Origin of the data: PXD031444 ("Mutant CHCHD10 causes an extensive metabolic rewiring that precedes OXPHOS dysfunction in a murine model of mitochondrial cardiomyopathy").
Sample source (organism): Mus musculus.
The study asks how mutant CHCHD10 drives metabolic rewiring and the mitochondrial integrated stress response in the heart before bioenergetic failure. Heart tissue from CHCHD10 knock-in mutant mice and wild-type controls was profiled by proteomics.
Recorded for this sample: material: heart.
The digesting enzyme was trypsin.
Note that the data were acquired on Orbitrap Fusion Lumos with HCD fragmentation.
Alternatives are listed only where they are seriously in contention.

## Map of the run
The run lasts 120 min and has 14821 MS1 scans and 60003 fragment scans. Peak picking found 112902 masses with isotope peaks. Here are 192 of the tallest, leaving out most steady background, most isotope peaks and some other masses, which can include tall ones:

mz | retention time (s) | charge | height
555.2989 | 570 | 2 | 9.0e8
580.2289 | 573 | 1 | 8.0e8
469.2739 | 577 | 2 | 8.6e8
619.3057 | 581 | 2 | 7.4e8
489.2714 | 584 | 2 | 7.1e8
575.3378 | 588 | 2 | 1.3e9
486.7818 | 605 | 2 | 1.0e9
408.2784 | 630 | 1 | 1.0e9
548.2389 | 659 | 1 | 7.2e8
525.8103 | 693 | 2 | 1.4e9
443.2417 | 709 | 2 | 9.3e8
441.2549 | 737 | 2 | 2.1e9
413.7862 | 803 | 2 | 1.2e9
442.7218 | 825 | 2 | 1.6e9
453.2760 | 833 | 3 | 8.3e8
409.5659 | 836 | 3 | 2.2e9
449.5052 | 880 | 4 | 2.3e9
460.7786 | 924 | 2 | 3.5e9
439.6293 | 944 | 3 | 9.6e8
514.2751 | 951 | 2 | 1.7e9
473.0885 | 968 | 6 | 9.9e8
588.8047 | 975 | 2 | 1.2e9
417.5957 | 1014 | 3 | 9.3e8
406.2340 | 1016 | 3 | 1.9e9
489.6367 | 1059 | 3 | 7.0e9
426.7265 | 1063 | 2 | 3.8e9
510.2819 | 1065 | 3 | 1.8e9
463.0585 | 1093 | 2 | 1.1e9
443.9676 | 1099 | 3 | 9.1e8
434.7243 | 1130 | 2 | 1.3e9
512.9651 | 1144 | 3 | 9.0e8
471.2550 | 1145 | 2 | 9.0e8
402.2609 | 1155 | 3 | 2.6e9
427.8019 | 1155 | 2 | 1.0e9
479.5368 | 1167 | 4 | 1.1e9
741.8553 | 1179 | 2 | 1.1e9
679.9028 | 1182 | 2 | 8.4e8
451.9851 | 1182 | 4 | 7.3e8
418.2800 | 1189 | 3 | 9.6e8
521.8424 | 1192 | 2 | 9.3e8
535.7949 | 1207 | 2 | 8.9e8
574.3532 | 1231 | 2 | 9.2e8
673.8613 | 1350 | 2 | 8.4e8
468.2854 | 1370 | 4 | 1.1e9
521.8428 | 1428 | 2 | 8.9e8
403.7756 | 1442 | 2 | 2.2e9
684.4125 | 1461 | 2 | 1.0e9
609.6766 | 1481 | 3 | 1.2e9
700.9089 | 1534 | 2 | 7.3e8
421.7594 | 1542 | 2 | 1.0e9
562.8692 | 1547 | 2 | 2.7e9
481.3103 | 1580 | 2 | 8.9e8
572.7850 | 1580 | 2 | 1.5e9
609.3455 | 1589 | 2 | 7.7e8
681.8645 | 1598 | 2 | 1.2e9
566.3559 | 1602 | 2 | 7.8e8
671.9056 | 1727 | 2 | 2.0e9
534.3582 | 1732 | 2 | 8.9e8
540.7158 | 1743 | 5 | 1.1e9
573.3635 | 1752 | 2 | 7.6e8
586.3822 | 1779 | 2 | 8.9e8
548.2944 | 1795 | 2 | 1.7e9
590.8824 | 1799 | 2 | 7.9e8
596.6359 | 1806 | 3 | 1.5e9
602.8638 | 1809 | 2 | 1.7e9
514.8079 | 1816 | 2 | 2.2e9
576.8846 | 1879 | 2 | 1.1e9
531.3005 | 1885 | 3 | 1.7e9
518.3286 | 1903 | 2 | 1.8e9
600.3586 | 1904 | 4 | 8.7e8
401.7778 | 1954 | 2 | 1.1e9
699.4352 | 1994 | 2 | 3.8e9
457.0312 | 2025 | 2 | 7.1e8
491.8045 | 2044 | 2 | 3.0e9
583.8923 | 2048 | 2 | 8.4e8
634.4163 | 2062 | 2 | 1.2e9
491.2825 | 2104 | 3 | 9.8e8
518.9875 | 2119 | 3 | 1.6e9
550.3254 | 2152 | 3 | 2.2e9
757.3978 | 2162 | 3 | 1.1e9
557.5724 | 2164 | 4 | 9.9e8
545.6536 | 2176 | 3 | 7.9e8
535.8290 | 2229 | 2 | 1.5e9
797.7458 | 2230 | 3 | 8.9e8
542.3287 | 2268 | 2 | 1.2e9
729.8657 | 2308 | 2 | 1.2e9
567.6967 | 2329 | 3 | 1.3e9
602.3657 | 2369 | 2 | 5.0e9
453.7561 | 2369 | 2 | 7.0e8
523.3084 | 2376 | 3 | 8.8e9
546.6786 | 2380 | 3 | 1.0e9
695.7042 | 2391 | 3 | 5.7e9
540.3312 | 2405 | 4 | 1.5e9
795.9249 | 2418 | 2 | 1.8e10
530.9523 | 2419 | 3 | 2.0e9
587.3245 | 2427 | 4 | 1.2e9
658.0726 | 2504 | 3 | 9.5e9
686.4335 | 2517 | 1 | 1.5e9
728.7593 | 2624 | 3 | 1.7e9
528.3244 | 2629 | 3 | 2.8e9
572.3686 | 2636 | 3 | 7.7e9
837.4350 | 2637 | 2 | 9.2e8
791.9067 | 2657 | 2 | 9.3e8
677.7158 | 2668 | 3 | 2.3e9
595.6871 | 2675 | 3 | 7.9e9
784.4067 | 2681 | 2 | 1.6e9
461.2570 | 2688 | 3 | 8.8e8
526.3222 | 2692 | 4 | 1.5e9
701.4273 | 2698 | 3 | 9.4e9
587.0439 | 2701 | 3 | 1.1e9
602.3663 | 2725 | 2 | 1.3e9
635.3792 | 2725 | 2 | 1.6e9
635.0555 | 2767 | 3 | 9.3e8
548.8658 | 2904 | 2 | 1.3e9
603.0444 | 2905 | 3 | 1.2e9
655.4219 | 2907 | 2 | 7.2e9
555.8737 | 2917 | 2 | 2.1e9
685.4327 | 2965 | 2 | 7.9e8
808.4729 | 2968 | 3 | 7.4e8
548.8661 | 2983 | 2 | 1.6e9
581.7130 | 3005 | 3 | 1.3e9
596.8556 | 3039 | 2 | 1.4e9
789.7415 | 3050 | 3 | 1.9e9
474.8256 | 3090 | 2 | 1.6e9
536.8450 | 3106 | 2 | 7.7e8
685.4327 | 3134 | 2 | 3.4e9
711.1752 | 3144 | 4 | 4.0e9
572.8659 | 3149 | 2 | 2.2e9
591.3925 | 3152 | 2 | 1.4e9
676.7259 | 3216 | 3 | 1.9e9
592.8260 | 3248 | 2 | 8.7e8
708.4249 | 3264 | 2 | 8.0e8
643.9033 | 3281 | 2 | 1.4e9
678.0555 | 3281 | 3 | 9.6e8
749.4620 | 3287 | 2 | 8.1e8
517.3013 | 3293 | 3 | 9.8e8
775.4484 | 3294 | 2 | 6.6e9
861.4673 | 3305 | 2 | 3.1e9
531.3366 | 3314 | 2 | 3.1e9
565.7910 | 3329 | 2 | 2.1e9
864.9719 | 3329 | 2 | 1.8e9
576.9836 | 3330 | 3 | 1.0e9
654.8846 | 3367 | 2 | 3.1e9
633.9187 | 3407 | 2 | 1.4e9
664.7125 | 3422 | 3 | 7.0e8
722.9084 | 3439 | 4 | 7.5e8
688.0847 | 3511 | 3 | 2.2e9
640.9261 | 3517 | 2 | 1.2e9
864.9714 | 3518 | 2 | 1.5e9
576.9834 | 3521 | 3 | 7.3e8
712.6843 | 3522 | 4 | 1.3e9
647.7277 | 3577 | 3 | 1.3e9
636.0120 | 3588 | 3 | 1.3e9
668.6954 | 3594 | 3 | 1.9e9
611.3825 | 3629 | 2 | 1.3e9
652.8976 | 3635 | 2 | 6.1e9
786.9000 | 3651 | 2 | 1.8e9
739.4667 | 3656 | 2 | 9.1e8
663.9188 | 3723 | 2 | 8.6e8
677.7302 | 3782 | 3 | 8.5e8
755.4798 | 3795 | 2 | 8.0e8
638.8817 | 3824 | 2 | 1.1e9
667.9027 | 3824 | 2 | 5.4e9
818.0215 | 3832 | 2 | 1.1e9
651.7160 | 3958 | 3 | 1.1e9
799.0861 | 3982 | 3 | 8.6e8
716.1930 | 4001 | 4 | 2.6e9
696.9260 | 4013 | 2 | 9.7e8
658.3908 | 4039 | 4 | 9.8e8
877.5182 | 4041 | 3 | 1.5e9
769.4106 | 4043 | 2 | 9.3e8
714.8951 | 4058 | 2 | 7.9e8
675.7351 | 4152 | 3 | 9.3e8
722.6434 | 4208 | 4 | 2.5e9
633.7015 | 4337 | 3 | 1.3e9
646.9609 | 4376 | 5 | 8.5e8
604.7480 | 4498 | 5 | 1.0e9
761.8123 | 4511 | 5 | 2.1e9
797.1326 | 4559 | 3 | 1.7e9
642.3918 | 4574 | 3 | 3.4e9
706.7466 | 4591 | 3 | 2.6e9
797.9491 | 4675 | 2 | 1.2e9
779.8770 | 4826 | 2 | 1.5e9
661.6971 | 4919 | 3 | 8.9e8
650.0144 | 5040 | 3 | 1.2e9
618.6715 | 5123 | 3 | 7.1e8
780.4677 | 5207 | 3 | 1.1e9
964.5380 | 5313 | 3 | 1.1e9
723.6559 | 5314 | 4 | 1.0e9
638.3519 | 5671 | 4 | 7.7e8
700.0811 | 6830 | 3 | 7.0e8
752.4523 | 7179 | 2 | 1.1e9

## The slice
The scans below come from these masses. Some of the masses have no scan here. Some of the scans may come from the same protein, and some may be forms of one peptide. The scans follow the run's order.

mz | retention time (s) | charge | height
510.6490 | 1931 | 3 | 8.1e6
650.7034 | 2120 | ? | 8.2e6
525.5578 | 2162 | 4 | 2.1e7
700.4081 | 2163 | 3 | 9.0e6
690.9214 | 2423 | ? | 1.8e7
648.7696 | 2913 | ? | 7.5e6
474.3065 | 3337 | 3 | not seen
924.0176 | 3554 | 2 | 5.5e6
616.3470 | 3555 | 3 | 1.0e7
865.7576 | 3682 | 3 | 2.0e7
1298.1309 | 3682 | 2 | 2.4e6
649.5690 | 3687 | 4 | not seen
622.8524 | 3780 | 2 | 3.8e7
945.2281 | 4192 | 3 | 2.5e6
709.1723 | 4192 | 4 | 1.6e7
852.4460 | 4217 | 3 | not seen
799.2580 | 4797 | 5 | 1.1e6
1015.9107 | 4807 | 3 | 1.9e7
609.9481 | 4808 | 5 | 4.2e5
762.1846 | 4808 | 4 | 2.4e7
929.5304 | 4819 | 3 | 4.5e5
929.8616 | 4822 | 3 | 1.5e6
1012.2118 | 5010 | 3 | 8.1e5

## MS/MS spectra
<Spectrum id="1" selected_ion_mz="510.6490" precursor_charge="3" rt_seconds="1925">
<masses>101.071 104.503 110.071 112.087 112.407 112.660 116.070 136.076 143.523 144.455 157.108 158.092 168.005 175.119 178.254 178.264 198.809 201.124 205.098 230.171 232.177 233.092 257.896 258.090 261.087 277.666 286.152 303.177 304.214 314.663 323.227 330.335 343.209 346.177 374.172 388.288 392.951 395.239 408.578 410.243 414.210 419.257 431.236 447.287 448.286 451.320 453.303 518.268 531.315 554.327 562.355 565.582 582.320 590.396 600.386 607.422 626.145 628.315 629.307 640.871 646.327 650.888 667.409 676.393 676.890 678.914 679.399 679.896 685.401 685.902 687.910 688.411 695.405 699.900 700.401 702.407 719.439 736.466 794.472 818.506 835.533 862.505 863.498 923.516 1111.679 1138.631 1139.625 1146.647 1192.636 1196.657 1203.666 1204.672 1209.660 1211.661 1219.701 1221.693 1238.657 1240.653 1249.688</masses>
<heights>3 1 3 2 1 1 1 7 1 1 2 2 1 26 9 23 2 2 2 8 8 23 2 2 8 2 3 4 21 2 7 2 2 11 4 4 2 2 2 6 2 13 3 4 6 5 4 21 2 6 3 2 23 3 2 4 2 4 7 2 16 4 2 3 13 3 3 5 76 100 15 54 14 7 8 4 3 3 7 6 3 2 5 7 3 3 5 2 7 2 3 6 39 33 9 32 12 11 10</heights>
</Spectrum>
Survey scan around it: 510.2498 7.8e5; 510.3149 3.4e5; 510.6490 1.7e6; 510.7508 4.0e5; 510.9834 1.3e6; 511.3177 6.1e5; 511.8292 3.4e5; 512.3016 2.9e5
Putative peptide: [TMTpro]-NYIVEK[TMTpro]R
Estimated confidence: near certain, 99%
From: Titin (Ttn, A2ASS6)
Annotation: y1 175.119 | y2 607.422 | y2 2+ 304.214 | y3 736.466 | y4 835.533 | y6 1111.679 | b1 419.257 | b2 582.320 | b3 695.405 | b4 794.472 | b5 923.516 | y1-H2O 157.108 | y1-NH3 158.092 | y2-NH3 590.396 | y3-NH3 719.439 | y4-NH3 818.506 | a2 554.327 | a3 667.409 | immonium R-NH3 112.087 | immonium Y 136.076

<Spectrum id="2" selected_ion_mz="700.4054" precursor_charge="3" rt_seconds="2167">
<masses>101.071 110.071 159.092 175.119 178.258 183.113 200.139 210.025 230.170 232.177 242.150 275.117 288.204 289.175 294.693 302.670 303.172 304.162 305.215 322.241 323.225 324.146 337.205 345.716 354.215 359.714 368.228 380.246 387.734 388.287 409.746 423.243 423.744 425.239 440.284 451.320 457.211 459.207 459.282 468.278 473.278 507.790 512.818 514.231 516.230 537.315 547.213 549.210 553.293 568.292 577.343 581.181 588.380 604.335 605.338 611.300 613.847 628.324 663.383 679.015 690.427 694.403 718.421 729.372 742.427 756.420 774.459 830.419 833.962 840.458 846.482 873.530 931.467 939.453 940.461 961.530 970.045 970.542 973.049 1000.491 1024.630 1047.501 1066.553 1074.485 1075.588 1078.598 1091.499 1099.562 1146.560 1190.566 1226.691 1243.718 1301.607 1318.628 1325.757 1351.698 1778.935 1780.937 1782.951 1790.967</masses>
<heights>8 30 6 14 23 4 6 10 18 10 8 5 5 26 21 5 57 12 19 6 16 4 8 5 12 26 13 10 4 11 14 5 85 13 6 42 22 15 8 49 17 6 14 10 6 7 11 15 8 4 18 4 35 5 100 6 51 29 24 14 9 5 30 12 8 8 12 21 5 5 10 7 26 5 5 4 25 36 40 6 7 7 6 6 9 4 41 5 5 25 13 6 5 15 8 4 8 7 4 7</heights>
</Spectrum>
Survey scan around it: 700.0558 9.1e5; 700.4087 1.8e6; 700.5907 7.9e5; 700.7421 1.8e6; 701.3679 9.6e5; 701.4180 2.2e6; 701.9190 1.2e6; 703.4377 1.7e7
Putative peptide: [TMTpro]-K[TMTpro]ATDSDVWHK[TMTpro]
Estimated confidence: near certain, 99%
From: Titin (Ttn, A2ASS6)
Annotation: y1 451.320 | y2 588.380 | y2 2+ 294.693 | y3 774.459 | y3 2+ 387.734 | y4 873.530 | y6 1075.588 | b4 1024.630 | b4 2+ 512.818 | b6 1226.691 | b6 2+ 613.847 | b7 1325.757 | b7 2+ 663.383 | b8 2+ 756.420 | y5-H2O 970.542 | b6-NH3 2+ 605.338 | parent-H2O 3+ 694.403 | immonium H 110.071 | immonium W 159.092 | tag ion 305.215

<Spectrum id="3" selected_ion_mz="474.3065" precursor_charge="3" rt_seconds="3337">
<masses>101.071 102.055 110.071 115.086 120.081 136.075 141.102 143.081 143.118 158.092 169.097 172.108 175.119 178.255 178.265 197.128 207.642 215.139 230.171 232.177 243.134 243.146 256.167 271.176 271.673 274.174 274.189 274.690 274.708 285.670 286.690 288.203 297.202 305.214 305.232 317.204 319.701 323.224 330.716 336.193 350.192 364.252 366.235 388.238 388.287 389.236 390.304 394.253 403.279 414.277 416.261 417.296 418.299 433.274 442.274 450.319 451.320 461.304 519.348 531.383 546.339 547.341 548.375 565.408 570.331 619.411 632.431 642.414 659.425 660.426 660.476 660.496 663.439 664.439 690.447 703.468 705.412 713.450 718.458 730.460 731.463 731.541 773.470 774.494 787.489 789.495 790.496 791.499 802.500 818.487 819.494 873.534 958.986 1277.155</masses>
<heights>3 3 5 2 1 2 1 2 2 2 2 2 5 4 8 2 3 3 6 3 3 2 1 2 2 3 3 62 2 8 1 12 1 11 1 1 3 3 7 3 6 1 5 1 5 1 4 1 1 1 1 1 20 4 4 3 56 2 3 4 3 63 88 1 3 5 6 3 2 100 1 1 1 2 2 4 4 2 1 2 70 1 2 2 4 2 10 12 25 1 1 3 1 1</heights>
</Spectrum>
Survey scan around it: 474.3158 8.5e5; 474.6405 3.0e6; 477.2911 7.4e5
Putative peptide: [TMTpro]-LELAAAPK[TMTpro]
Estimated confidence: near certain, 99%
From: Titin (Ttn, A2ASS6)
Annotation: y1 451.320 | y2 548.375 | y2 2+ 274.690 | y3 619.411 | y4 690.447 | b1 418.299 | b2 547.341 | b3 660.426 | b4 731.463 | b5 802.500 | b6 873.534 | b3-H2O 642.414 | b4-H2O 713.450 | a1 390.304 | a2 519.348 | a3 632.431 | a4 703.468 | internal AA-CO 115.086 | internal AP-CO 141.102 | internal AA 143.081 | internal AP 169.097 | internal EL-CO 215.139 | internal EL 243.134 | internal LAA 256.167 | immonium E 102.055 | tag ion 305.214

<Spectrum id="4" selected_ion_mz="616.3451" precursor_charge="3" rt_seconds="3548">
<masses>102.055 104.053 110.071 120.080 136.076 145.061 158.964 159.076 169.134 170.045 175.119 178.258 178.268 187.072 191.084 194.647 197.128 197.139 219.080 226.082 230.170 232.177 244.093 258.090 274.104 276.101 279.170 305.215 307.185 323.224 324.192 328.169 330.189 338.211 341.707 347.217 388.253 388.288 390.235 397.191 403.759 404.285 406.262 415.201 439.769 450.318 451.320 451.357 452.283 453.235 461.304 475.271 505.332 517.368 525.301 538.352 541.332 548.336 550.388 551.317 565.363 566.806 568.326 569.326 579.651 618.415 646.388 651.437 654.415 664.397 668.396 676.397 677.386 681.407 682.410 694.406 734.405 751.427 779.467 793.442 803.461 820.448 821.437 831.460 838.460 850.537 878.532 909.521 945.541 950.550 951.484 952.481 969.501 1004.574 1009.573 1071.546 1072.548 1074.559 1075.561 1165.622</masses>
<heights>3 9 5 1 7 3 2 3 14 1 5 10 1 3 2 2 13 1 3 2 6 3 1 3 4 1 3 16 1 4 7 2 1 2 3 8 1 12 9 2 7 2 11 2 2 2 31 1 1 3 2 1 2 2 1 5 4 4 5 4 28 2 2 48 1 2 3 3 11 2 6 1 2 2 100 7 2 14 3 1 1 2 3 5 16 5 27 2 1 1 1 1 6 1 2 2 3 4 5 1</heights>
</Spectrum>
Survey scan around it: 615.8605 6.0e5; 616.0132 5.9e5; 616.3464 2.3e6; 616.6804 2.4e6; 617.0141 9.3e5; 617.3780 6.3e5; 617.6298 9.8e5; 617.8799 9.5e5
Putative peptide: [TMTpro]-TYIPVMSGENK[TMTpro]
Estimated confidence: near certain, 99%
From: Titin (Ttn, A2ASS6)
Annotation: y1 451.320 | y2 565.363 | y3 694.406 | y4 751.427 | y5 838.460 | y6 969.501 | y8 1165.622 | b1 406.262 | b2 569.326 | b3 682.410 | b4 779.467 | b5 878.532 | b6 1009.573 | y2-NH3 548.336 | y3-H2O 676.397 | y3-NH3 677.386 | y4-NH3 734.405 | y5-H2O 820.448 | y5-NH3 821.437 | y6-H2O 951.484 | y6-NH3 952.481 | b2-H2O 551.317 | b3-H2O 664.397 | a2 541.332 | a3 654.415 | a5 850.537 | internal SG 145.061 | internal GE-CO 159.076 | internal PV-CO 169.134 | internal GE 187.072 | internal MS-CO 191.084 | internal PV 197.128 | internal MS 219.080 | internal EN-H2O 226.082 | internal EN 244.093 | internal MSG-H2O 258.090 | internal SGE 274.104 | internal MSG 276.101 | internal PVM 328.169 | internal PVMS 415.201 | immonium E 102.055 | immonium M 104.053 | immonium Y 136.076 | tag ion 305.215

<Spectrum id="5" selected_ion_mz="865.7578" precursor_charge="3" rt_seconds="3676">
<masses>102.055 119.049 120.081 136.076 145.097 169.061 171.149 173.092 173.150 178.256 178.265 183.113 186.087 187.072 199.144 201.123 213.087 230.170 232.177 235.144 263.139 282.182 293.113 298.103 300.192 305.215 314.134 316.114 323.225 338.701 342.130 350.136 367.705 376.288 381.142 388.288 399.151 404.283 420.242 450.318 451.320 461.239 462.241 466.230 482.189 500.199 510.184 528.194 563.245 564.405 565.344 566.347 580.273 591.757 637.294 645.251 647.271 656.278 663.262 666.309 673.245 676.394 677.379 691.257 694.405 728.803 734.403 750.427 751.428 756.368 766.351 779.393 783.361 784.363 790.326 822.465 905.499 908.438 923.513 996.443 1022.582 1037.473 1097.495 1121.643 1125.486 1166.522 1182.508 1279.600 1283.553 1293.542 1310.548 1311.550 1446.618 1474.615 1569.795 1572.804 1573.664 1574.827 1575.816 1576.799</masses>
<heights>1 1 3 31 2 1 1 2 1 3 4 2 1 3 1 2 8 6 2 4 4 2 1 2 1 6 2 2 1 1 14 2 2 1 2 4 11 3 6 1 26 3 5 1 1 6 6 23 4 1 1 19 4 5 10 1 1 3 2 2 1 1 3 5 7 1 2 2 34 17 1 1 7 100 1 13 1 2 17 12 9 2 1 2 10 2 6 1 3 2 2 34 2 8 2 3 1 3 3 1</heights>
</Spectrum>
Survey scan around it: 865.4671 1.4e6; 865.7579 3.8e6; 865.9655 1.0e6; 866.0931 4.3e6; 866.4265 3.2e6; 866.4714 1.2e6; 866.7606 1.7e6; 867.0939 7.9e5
Putative peptide: [TMTpro]-DC[Carbamidomethyl]GFPDEGEYVVTAGQDK[TMTpro]
Estimated confidence: near certain, 99%
From: Titin (Ttn, A2ASS6)
Annotation: y1 451.320 | y2 566.347 | y3 694.405 | y4 751.428 | y5 822.465 | y6 923.513 | y7 1022.582 | y8 1121.643 | b1 420.242 | b2 580.273 | b3 637.294 | b4 784.363 | b6 996.443 | b7 1125.486 | b8 1182.508 | b9 1311.550 | b10 1474.615 | y3-H2O 676.394 | y3-NH3 677.379 | y3-H2O 2+ 338.701 | y4-NH3 734.403 | y4-NH3 2+ 367.705 | y6-H2O 905.499 | b4-H2O 766.351 | b9-H2O 1293.542 | a4 756.368 | a7 1097.495 | a9 1283.553 | a10 1446.618 | internal TA-CO 145.097 | internal EG-H2O 169.061 | internal VV-CO 171.149 | internal TA 173.092 | internal VT-H2O 183.113 | internal GQ 186.087 | internal EG 187.072 | internal VV 199.144 | internal VT 201.123 | internal PD 213.087 | internal YV-CO 235.144 | internal YV 263.139 | internal VVT-H2O 282.182 | internal EY 293.113 | internal EGE-H2O 298.103 | internal VVT 300.192 | internal EGE 316.114 | internal PDE 342.130 | internal GEY 350.136 | internal PDEG 399.151 | internal PDEGE 528.194 | internal PDEGEY 691.257 | immonium E 102.055 | immonium F 120.081 | immonium Y 136.076 | tag ion 305.215

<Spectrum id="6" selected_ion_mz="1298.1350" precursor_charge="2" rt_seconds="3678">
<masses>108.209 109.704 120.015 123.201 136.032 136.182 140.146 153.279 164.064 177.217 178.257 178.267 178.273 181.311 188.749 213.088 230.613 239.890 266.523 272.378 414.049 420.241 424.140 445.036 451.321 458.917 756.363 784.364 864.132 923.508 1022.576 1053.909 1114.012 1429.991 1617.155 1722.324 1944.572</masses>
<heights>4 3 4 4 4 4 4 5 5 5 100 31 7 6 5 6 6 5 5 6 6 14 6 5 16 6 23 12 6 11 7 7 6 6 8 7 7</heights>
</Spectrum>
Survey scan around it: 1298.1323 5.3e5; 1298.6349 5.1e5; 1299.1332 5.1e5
The same neutral mass as scan 5, at another charge and at about the same time. Shared peaks include scan 5's b1, b4, y1, y6 and y7.
Putative peptide: [TMTpro]-DC[Carbamidomethyl]GFPDEGEYVVTAGQDK[TMTpro]
Estimated confidence: very likely, 90%
From: Titin (Ttn, A2ASS6)
Annotation: y1 451.321 | y6 923.508 | y7 1022.576 | b1 420.241 | b4 784.364 | a4 756.363

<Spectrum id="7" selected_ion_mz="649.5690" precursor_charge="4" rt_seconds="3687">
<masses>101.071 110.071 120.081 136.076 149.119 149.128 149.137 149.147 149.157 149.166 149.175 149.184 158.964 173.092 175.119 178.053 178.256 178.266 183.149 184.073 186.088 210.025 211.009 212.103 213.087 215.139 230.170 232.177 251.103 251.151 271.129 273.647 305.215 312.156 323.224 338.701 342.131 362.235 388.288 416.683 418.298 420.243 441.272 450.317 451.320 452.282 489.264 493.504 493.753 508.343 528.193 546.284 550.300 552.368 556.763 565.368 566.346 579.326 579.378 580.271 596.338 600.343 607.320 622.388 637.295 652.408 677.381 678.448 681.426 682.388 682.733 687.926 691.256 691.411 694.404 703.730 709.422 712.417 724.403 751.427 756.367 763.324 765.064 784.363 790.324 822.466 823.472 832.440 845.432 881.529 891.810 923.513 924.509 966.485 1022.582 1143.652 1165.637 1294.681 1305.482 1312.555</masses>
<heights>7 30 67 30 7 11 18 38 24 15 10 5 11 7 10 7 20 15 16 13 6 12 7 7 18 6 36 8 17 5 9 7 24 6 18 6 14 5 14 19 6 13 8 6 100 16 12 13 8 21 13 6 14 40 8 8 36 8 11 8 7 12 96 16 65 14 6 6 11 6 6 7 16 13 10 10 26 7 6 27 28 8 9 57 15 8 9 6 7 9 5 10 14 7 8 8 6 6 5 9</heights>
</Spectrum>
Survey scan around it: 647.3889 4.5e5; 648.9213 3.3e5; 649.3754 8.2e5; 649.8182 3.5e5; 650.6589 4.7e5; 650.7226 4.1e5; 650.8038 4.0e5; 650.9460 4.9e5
Same neutral mass as scan 5, at another charge and at about the same time. Shared peaks include that scan's b4, y1, y2, y3, y4, y5, y6 and y7.
Putative peptide: [TMTpro]-DC[Carbamidomethyl]GFPDEGEYVVTAGQDK[TMTpro]
Estimated confidence: near certain, 99%
From: Titin (Ttn, A2ASS6)
Annotation: y1 451.320 | y2 566.346 | y3 694.404 | y4 751.427 | y5 822.466 | y6 923.513 | y7 1022.582 | b1 420.243 | b2 580.271 | b3 637.295 | b4 784.363 | y3-NH3 677.381 | y3-H2O 2+ 338.701 | a4 756.367 | internal PDE 342.131 | internal PDEGE 528.193 | internal PDEGEY 691.256 | immonium Q 101.071 | immonium F 120.081 | immonium Y 136.076 | tag ion 305.215 | y5 M+1 823.472

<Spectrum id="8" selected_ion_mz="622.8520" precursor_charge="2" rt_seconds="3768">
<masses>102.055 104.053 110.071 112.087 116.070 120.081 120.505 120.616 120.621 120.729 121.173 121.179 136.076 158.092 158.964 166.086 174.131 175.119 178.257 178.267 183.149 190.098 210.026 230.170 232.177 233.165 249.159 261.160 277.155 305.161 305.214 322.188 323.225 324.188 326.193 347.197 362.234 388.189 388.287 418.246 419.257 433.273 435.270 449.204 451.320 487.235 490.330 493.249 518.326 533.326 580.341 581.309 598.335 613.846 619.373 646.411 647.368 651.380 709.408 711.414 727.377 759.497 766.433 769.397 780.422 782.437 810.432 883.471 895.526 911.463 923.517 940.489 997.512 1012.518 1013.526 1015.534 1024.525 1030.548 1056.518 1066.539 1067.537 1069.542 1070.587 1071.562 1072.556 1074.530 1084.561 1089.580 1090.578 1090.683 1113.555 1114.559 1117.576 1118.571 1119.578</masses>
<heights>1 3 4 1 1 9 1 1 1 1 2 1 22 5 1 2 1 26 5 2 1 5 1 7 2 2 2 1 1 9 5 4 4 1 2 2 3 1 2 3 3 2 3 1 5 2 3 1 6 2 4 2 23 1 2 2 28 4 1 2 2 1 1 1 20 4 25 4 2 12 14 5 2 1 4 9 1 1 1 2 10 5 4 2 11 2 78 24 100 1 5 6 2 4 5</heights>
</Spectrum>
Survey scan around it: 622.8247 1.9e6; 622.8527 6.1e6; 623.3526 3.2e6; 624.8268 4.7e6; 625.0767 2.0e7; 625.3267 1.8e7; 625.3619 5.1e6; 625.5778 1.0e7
Putative peptide: [TMTpro]-GGVEYLFR
Estimated confidence: near certain, 99%
From: Titin (Ttn, A2ASS6)
Annotation: y1 175.119 | y2 322.188 | y3 435.270 | y4 598.335 | y5 727.377 | y7 883.471 | b1 362.234 | b2 419.257 | b3 518.326 | b4 647.368 | b5 810.432 | b6 923.517 | b7 1070.587 | y1-NH3 158.092 | y2-NH3 305.161 | y3-NH3 418.246 | y4-NH3 581.309 | a3 490.330 | a4 619.373 | a5 782.437 | a6 895.526 | parent-H2O 2+ 613.846 | internal GVEY 449.204 | immonium E 102.055 | immonium R-NH3 112.087 | immonium F 120.081 | immonium Y 136.076 | tag ion 305.214

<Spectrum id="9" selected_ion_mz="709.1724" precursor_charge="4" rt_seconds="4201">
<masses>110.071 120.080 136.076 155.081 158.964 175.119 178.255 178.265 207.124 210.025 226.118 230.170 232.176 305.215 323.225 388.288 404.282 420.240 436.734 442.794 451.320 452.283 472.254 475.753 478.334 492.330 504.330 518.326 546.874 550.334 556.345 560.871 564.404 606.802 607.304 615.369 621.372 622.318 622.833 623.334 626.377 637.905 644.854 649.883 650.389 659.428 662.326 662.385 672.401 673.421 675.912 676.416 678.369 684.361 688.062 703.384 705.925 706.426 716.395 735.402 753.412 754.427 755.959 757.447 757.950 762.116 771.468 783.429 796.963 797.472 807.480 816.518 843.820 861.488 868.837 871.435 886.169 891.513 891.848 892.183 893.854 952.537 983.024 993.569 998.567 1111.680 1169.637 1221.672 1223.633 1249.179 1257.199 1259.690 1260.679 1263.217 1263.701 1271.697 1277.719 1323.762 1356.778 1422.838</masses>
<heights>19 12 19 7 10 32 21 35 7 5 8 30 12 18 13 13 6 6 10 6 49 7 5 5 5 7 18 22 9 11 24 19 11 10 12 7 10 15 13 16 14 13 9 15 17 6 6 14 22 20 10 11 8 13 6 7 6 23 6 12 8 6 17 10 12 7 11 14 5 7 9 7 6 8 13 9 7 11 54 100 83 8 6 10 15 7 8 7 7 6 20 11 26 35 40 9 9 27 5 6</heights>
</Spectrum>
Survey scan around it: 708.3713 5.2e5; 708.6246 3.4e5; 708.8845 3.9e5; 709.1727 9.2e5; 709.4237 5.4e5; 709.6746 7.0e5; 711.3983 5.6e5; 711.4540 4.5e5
Putative peptide: [TMTpro]-FK[TMTpro]VEEGIVPDK[TMTpro]EYVLR
Estimated confidence: near certain, 99%
From: Titin (Ttn, A2ASS6)
Annotation: y1 175.119 | y4 550.334 | y6 1111.680 | y6 2+ 556.345 | y8 1323.762 | y8 2+ 662.385 | y9 1422.838 | y11 2+ 796.963 | y12 2+ 861.488 | b1 452.283 | b2 2+ 442.794 | b3 2+ 492.330 | b5 2+ 621.372 | b6 2+ 649.883 | b7 2+ 706.426 | b8 2+ 755.959 | b12 3+ 762.116 | immonium F 120.080 | immonium Y 136.076 | tag ion 305.215 | b6 2+ M+1 650.389

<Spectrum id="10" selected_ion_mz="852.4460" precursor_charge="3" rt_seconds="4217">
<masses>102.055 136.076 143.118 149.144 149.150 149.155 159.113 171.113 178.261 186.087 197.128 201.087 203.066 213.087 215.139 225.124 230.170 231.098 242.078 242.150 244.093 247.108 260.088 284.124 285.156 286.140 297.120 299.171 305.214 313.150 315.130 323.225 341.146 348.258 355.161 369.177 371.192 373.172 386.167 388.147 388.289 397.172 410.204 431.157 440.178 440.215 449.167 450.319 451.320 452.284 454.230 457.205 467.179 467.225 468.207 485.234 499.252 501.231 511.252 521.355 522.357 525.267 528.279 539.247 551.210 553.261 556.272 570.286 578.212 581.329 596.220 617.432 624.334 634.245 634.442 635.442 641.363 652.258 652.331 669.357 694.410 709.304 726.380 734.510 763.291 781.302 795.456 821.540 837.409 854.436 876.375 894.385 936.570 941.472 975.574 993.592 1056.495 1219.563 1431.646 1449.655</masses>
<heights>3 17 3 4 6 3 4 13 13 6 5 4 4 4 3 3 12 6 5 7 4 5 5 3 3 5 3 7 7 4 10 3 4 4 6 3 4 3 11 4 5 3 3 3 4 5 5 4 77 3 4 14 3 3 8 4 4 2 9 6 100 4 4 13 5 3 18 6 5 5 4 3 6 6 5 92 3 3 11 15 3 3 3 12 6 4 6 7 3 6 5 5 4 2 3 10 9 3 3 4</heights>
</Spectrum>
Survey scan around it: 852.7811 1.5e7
Putative peptide: VAAENAIGQSDYTEIGDSVLAK[TMTpro]
Estimated confidence: near certain, 99%
From: Titin (Ttn, A2ASS6)
Annotation: y1 451.320 | y2 522.357 | y3 635.442 | y4 734.510 | y5 821.540 | y6 936.570 | y7 993.592 | b2 171.113 | b3 242.150 | b4 371.192 | b5 485.234 | b6 556.272 | b7 669.357 | b8 726.380 | b9 854.436 | b10 941.472 | b11 1056.495 | b12 1219.563 | b14 1449.655 | y3-H2O 617.432 | y7-H2O 975.574 | b5-H2O 467.225 | b5-NH3 468.207 | b6-NH3 539.247 | b7-NH3 652.331 | b9-NH3 837.409 | b14-H2O 1431.646 | a2 143.118 | a6 528.279 | a7 641.363 | internal NA 186.087 | internal AE 201.087 | internal SD 203.066 | internal TE-H2O 213.087 | internal TE 231.098 | internal GDS-H2O 242.078 | internal EN 244.093 | internal GDS 260.088 | internal IGD 286.140 | internal AEN-H2O 297.120 | internal NAI 299.171 | internal AEN 315.130 | internal IGDS 373.172 | internal AAEN 386.167 | internal GQSD 388.147 | internal SDYT 467.179 | immonium E 102.055 | immonium Y 136.076 | tag ion 305.214

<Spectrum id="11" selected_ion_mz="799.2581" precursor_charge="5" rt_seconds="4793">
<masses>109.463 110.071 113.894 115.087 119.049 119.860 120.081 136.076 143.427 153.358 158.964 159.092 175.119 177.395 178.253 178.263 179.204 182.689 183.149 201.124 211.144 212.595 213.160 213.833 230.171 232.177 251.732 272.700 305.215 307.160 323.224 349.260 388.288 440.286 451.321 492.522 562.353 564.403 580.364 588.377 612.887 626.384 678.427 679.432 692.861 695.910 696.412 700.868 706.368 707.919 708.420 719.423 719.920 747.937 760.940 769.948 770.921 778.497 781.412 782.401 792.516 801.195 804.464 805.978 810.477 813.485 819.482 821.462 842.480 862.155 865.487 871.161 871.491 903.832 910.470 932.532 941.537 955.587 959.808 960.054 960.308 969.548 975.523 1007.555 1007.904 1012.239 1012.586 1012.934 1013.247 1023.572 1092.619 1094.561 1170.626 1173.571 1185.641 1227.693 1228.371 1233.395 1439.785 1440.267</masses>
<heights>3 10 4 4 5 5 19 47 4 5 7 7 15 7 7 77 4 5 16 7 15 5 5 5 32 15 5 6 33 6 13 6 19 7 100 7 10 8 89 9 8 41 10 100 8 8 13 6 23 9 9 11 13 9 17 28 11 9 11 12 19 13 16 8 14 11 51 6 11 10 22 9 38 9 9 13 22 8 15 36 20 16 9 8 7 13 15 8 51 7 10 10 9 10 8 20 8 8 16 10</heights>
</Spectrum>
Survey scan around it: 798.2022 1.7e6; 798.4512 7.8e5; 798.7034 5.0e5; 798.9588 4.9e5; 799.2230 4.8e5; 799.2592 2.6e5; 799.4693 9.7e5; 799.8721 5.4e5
Putative peptide: [TMTpro]-NTADLK[TMTpro]WTVPEK[TMTpro]DGGSPITNYIVEK[TMTpro]
Estimated confidence: near certain, 99%
From: Titin (Ttn, A2ASS6)
Annotation: y1 451.321 | y2 580.364 | y3 679.432 | y4 792.516 | y5 955.587 | y17 2+ 1227.693 | b4 706.368 | b6 2+ 626.384 | b7 2+ 719.423 | b8 2+ 769.948 | b9 2+ 819.482 | b11 2+ 932.532 | b13 3+ 804.464 | b15 3+ 842.480 | b16 3+ 871.491 | b17 3+ 903.832 | b18 3+ 941.537 | y2-H2O 562.353 | b8-H2O 2+ 760.940 | b9-H2O 2+ 810.477 | internal PI-CO 183.149 | internal TV 201.124 | internal PI 211.144 | internal IV 213.160 | immonium Y 136.076 | immonium W 159.092 | tag ion 305.215 | b7 2+ M+1 719.920

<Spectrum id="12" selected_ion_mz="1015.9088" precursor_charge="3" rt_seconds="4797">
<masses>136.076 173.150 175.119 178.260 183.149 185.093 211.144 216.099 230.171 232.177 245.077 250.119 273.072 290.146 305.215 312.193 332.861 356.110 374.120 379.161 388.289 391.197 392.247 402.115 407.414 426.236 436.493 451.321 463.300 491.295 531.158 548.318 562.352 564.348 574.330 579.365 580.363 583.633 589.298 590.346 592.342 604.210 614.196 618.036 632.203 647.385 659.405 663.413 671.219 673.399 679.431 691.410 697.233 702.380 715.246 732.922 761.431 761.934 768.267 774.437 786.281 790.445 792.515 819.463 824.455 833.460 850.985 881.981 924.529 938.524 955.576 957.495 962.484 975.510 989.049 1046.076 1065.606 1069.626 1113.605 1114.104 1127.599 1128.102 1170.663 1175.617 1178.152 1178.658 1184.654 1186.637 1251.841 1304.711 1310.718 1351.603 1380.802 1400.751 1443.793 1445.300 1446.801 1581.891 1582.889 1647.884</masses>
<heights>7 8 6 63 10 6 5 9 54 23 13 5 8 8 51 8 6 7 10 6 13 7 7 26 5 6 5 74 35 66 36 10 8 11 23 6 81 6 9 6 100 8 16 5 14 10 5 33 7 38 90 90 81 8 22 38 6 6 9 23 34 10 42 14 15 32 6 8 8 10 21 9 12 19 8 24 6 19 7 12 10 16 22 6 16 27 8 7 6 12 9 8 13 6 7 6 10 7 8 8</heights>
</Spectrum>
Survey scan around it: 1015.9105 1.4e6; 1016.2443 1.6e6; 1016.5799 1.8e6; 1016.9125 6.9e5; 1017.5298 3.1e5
Compared with scan 11, this peptide measures about 946.55 Da lighter. Recurring here: that scan's y1, y2, y3, y4 and y5.
Putative peptide: [TMTpro]-WTVPEK[TMTpro]DGGSPITNYIVEK[TMTpro]
Estimated confidence: near certain, 99%
From: Titin (Ttn, A2ASS6)
Annotation: y1 451.321 | y2 580.363 | y3 679.431 | y4 792.515 | y5 955.576 | y6 1069.626 | y7 1170.663 | y9 1380.802 | y12 1581.891 | y16 2+ 1178.152 | b1 491.295 | b2 592.342 | b3 691.410 | b7 2+ 732.922 | b8 2+ 761.431 | b10 2+ 833.460 | b11 2+ 881.981 | b12 2+ 938.524 | b13 2+ 989.049 | b14 2+ 1046.076 | b15 2+ 1127.599 | y2-H2O 562.352 | b2-H2O 574.330 | b3-H2O 673.399 | b10-H2O 1647.884 | b10-H2O 2+ 824.455 | a1 463.300 | a2 564.348 | a3 663.413 | internal PI-CO 183.149 | internal SP 185.093 | internal PI 211.144 | internal TN 216.099 | internal PIT 312.193 | internal TNY 379.161 | internal NYI 391.197 | internal PITN 426.236 | internal PITNY 589.298 | internal PEK[TMTpro] 659.405 | internal PITNYI 702.380 | internal PEK[TMTpro]D 774.437 | immonium Y 136.076 | tag ion 305.215 | b8 2+ M+1 761.934 | b15 2+ M+1 1128.102 | y16 2+ M+1 1178.658 | y12 M+1 1582.889

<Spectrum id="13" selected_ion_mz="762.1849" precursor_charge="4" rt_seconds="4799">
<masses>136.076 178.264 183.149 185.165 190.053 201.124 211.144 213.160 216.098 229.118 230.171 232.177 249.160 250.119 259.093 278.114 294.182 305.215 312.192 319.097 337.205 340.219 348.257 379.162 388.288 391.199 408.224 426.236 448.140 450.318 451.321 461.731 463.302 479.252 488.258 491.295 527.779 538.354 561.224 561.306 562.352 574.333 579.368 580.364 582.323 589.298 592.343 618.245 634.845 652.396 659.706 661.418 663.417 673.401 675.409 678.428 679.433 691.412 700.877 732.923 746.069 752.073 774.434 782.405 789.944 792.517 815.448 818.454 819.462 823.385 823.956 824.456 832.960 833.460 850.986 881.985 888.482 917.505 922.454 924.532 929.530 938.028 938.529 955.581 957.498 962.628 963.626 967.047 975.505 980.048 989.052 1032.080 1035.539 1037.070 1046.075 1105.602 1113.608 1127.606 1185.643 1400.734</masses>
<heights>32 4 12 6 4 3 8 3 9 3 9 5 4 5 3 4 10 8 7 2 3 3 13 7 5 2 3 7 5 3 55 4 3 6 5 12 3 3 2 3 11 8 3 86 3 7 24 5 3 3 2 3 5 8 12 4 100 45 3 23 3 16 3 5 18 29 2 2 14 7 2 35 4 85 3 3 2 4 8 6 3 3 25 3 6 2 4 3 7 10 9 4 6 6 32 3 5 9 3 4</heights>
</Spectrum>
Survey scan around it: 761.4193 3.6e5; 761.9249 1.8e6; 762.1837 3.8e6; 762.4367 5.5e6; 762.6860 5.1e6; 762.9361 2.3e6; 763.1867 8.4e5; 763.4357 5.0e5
The same neutral mass as scan 12, at another charge and at about the same time. Recurring here: scan 12's b13 2+, b14 2+, b15 2+, y1, y2, y3, y4 and y5.
Putative peptide: [TMTpro]-WTVPEK[TMTpro]DGGSPITNYIVEK[TMTpro]
Estimated confidence: near certain, 99%
From: Titin (Ttn, A2ASS6)
Annotation: y1 451.321 | y2 580.364 | y3 679.433 | y3 2+ 340.219 | y4 792.517 | y5 955.581 | b1 491.295 | b2 592.343 | b3 691.412 | b5 917.505 | b6 2+ 675.409 | b7 2+ 732.923 | b9 2+ 789.944 | b10 2+ 833.460 | b11 2+ 881.985 | b12 2+ 938.529 | b13 2+ 989.052 | b14 2+ 1046.075 | b15 2+ 1127.606 | y2-H2O 562.352 | y3-H2O 661.418 | b2-H2O 574.333 | b3-H2O 673.401 | b10-H2O 2+ 824.456 | b12-H2O 2+ 929.530 | b13-H2O 2+ 980.048 | b14-H2O 2+ 1037.070 | a1 463.302 | a3 663.417 | internal PI-CO 183.149 | internal IV-CO 185.165 | internal TV 201.124 | internal PI 211.144 | internal IV 213.160 | internal TN 216.098 | internal VE 229.118 | internal NY-CO 250.119 | internal NY 278.114 | internal PIT-H2O 294.182 | internal PIT 312.192 | internal TNY 379.162 | internal NYI 391.199 | internal PITN 426.236 | internal PITNY 589.298 | internal PEK[TMTpro]D 774.434 | internal PEK[TMTpro]DGG 888.482 | immonium Y 136.076 | tag ion 305.215

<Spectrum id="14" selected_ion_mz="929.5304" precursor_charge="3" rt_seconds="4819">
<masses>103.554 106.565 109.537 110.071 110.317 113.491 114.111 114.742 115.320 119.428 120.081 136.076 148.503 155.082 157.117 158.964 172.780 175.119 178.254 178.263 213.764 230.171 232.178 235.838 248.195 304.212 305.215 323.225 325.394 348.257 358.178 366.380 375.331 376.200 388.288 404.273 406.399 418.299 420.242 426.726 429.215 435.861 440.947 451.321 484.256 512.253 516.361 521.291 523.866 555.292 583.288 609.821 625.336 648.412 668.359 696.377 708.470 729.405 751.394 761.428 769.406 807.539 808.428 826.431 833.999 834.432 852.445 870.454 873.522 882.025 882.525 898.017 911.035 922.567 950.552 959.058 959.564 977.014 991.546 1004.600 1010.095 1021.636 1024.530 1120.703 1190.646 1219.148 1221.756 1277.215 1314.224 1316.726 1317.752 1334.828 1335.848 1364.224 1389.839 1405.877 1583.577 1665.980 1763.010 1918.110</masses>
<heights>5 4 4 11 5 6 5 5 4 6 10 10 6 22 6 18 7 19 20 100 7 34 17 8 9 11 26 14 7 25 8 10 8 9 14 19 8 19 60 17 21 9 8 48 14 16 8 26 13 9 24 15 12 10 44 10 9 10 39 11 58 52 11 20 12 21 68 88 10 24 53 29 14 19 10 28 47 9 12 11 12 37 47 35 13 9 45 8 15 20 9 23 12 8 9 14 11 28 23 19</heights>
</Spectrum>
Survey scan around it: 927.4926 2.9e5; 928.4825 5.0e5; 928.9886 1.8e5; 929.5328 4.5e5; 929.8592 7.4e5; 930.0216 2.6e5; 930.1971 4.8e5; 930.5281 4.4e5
Putative peptide: [TMTpro]-DTFTTPGPPYALTVVDVTK[TMTpro]R
Estimated confidence: near certain, 99%
From: Titin (Ttn, A2ASS6)
Annotation: y1 175.119 | y2 2+ 304.212 | y3 708.470 | y4 807.539 | y4 2+ 404.273 | y5 922.567 | y6 1021.636 | y7 1120.703 | y8 1221.756 | y9 1334.828 | y10 1405.877 | y12 1665.980 | y13 2+ 882.025 | y15 2+ 959.058 | b1 420.242 | b2 521.291 | b3 668.359 | b4 769.406 | b5 870.454 | b7 1024.530 | y6-NH3 1004.600 | y15-NH3 2+ 950.552 | b4-H2O 751.394 | b5-H2O 852.445 | internal PG 155.082 | internal PPY 358.178 | internal PPYA 429.215 | internal PGPPY 512.253 | internal PGPPYA 583.288 | immonium F 120.081 | immonium Y 136.076 | tag ion 305.215 | y15 2+ M+1 959.564

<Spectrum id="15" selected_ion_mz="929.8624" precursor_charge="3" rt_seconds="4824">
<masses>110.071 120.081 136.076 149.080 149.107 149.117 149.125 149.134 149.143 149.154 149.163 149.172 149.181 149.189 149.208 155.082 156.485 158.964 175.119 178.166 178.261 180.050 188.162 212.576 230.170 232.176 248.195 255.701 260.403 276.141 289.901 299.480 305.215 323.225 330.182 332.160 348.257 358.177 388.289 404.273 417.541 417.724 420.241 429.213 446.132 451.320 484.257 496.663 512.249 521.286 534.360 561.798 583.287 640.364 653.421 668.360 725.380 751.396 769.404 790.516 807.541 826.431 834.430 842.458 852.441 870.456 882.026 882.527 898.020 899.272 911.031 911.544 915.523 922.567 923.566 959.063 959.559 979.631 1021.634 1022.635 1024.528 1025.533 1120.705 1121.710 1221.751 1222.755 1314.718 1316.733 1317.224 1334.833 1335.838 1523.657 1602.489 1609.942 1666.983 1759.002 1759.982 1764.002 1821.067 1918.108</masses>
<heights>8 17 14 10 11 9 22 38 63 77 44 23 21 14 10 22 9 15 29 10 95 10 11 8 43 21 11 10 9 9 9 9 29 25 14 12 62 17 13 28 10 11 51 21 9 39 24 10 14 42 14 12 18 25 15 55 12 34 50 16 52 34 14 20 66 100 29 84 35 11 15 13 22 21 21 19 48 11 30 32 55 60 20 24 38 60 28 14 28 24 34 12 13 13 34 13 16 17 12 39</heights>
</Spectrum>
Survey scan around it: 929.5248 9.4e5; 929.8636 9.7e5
Putative peptide: [TMTpro]-DTFTTPGPPYALTVVDVTK[TMTpro]R at M+1
Estimated confidence: near certain, 99%
From: Titin (Ttn, A2ASS6)
Annotation: y1 175.119 | y4 807.541 | y4 2+ 404.273 | y5 922.567 | y6 1021.634 | y7 1120.705 | y8 1221.751 | y9 1334.833 | y13 2+ 882.026 | y15 2+ 959.063 | b1 420.241 | b2 521.286 | b3 668.360 | b4 769.404 | b5 870.456 | b7 1024.528 | y4-NH3 790.516 | b4-H2O 751.396 | b5-H2O 852.441 | a3 640.364 | a5 842.458 | internal PYA 332.160 | internal PPY 358.177 | internal PPYA 429.213 | internal PGPPY 512.249 | internal PGPPYA 583.287 | immonium F 120.081 | immonium Y 136.076 | tag ion 305.215 | y13 2+ M+1 882.527 | y5 M+1 923.566 | y15 2+ M+1 959.559 | y6 M+1 1022.635 | b7 M+1 1025.533 | y7 M+1 1121.710 | y8 M+1 1222.755 | y9 M+1 1335.838

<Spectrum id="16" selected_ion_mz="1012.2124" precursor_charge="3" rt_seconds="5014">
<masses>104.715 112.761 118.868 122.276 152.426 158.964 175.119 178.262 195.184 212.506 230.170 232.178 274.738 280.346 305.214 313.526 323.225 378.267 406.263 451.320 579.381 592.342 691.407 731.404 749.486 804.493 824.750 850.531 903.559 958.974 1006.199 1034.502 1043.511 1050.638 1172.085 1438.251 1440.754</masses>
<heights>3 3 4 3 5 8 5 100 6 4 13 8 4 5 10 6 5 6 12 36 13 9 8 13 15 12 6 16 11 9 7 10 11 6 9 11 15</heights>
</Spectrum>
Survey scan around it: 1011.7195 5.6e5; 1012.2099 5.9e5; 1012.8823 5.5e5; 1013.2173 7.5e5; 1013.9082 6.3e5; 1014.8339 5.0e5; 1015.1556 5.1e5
Putative peptide: [TMTpro]-TWVLVTDRADSC[Carbamidomethyl]EFTVTGLQK[TMTpro]
Estimated confidence: near certain, 99%
From: Titin (Ttn, A2ASS6)
Annotation: y1 451.320 | y2 579.381 | y4 749.486 | y5 850.531 | y7 1050.638 | b1 406.263 | b2 592.342 | b3 691.407 | b4 804.493 | b5 903.559 | b10 2+ 731.404 | b15 2+ 1043.511 | b18 2+ 1172.085 | b15-H2O 2+ 1034.502 | a1 378.267 | parent-H2O 3+ 1006.199 | tag ion 305.214

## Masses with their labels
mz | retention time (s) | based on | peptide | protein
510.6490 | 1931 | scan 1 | [TMTpro]-NYIVEK[TMTpro]R | Ttn
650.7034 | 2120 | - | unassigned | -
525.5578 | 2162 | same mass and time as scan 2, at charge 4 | [TMTpro]-K[TMTpro]ATDSDVWHK[TMTpro] | Ttn
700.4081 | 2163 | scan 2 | [TMTpro]-K[TMTpro]ATDSDVWHK[TMTpro] | Ttn
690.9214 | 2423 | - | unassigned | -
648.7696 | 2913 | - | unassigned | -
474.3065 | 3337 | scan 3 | [TMTpro]-LELAAAPK[TMTpro] | Ttn
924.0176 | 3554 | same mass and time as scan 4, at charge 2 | [TMTpro]-TYIPVMSGENK[TMTpro] | Ttn
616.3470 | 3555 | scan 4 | [TMTpro]-TYIPVMSGENK[TMTpro] | Ttn
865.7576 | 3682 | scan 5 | [TMTpro]-DC[Carbamidomethyl]GFPDEGEYVVTAGQDK[TMTpro] | Ttn
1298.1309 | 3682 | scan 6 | [TMTpro]-DC[Carbamidomethyl]GFPDEGEYVVTAGQDK[TMTpro] | Ttn
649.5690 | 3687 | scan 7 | [TMTpro]-DC[Carbamidomethyl]GFPDEGEYVVTAGQDK[TMTpro] | Ttn
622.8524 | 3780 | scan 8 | [TMTpro]-GGVEYLFR | Ttn
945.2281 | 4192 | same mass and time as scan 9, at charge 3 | [TMTpro]-FK[TMTpro]VEEGIVPDK[TMTpro]EYVLR | Ttn
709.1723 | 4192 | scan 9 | [TMTpro]-FK[TMTpro]VEEGIVPDK[TMTpro]EYVLR | Ttn
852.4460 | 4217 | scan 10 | VAAENAIGQSDYTEIGDSVLAK[TMTpro] | Ttn
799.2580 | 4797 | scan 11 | [TMTpro]-NTADLK[TMTpro]WTVPEK[TMTpro]DGGSPITNYIVEK[TMTpro] | Ttn
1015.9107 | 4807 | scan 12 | [TMTpro]-WTVPEK[TMTpro]DGGSPITNYIVEK[TMTpro] | Ttn
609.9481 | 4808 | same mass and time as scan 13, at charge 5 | [TMTpro]-WTVPEK[TMTpro]DGGSPITNYIVEK[TMTpro] | Ttn
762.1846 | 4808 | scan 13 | [TMTpro]-WTVPEK[TMTpro]DGGSPITNYIVEK[TMTpro] | Ttn
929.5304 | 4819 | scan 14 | [TMTpro]-DTFTTPGPPYALTVVDVTK[TMTpro]R | Ttn
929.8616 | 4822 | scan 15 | [TMTpro]-DTFTTPGPPYALTVVDVTK[TMTpro]R at M+1 | Ttn
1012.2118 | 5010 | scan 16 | [TMTpro]-TWVLVTDRADSC[Carbamidomethyl]EFTVTGLQK[TMTpro] | Ttn

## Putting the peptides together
- Scans 1, 2, 3, 4, 5, 6, 7, 8, 9, 10, 11, 12, 13, 14, 15 and 16: 12 peptides of Titin (Ttn, A2ASS6). These scans cover residues 14583-14600, 14783-14790, 14924-14952, 15612-15621, 15887-15912, 15946-15987, 16133-16148 and 16314-16324 of its 35213 residues.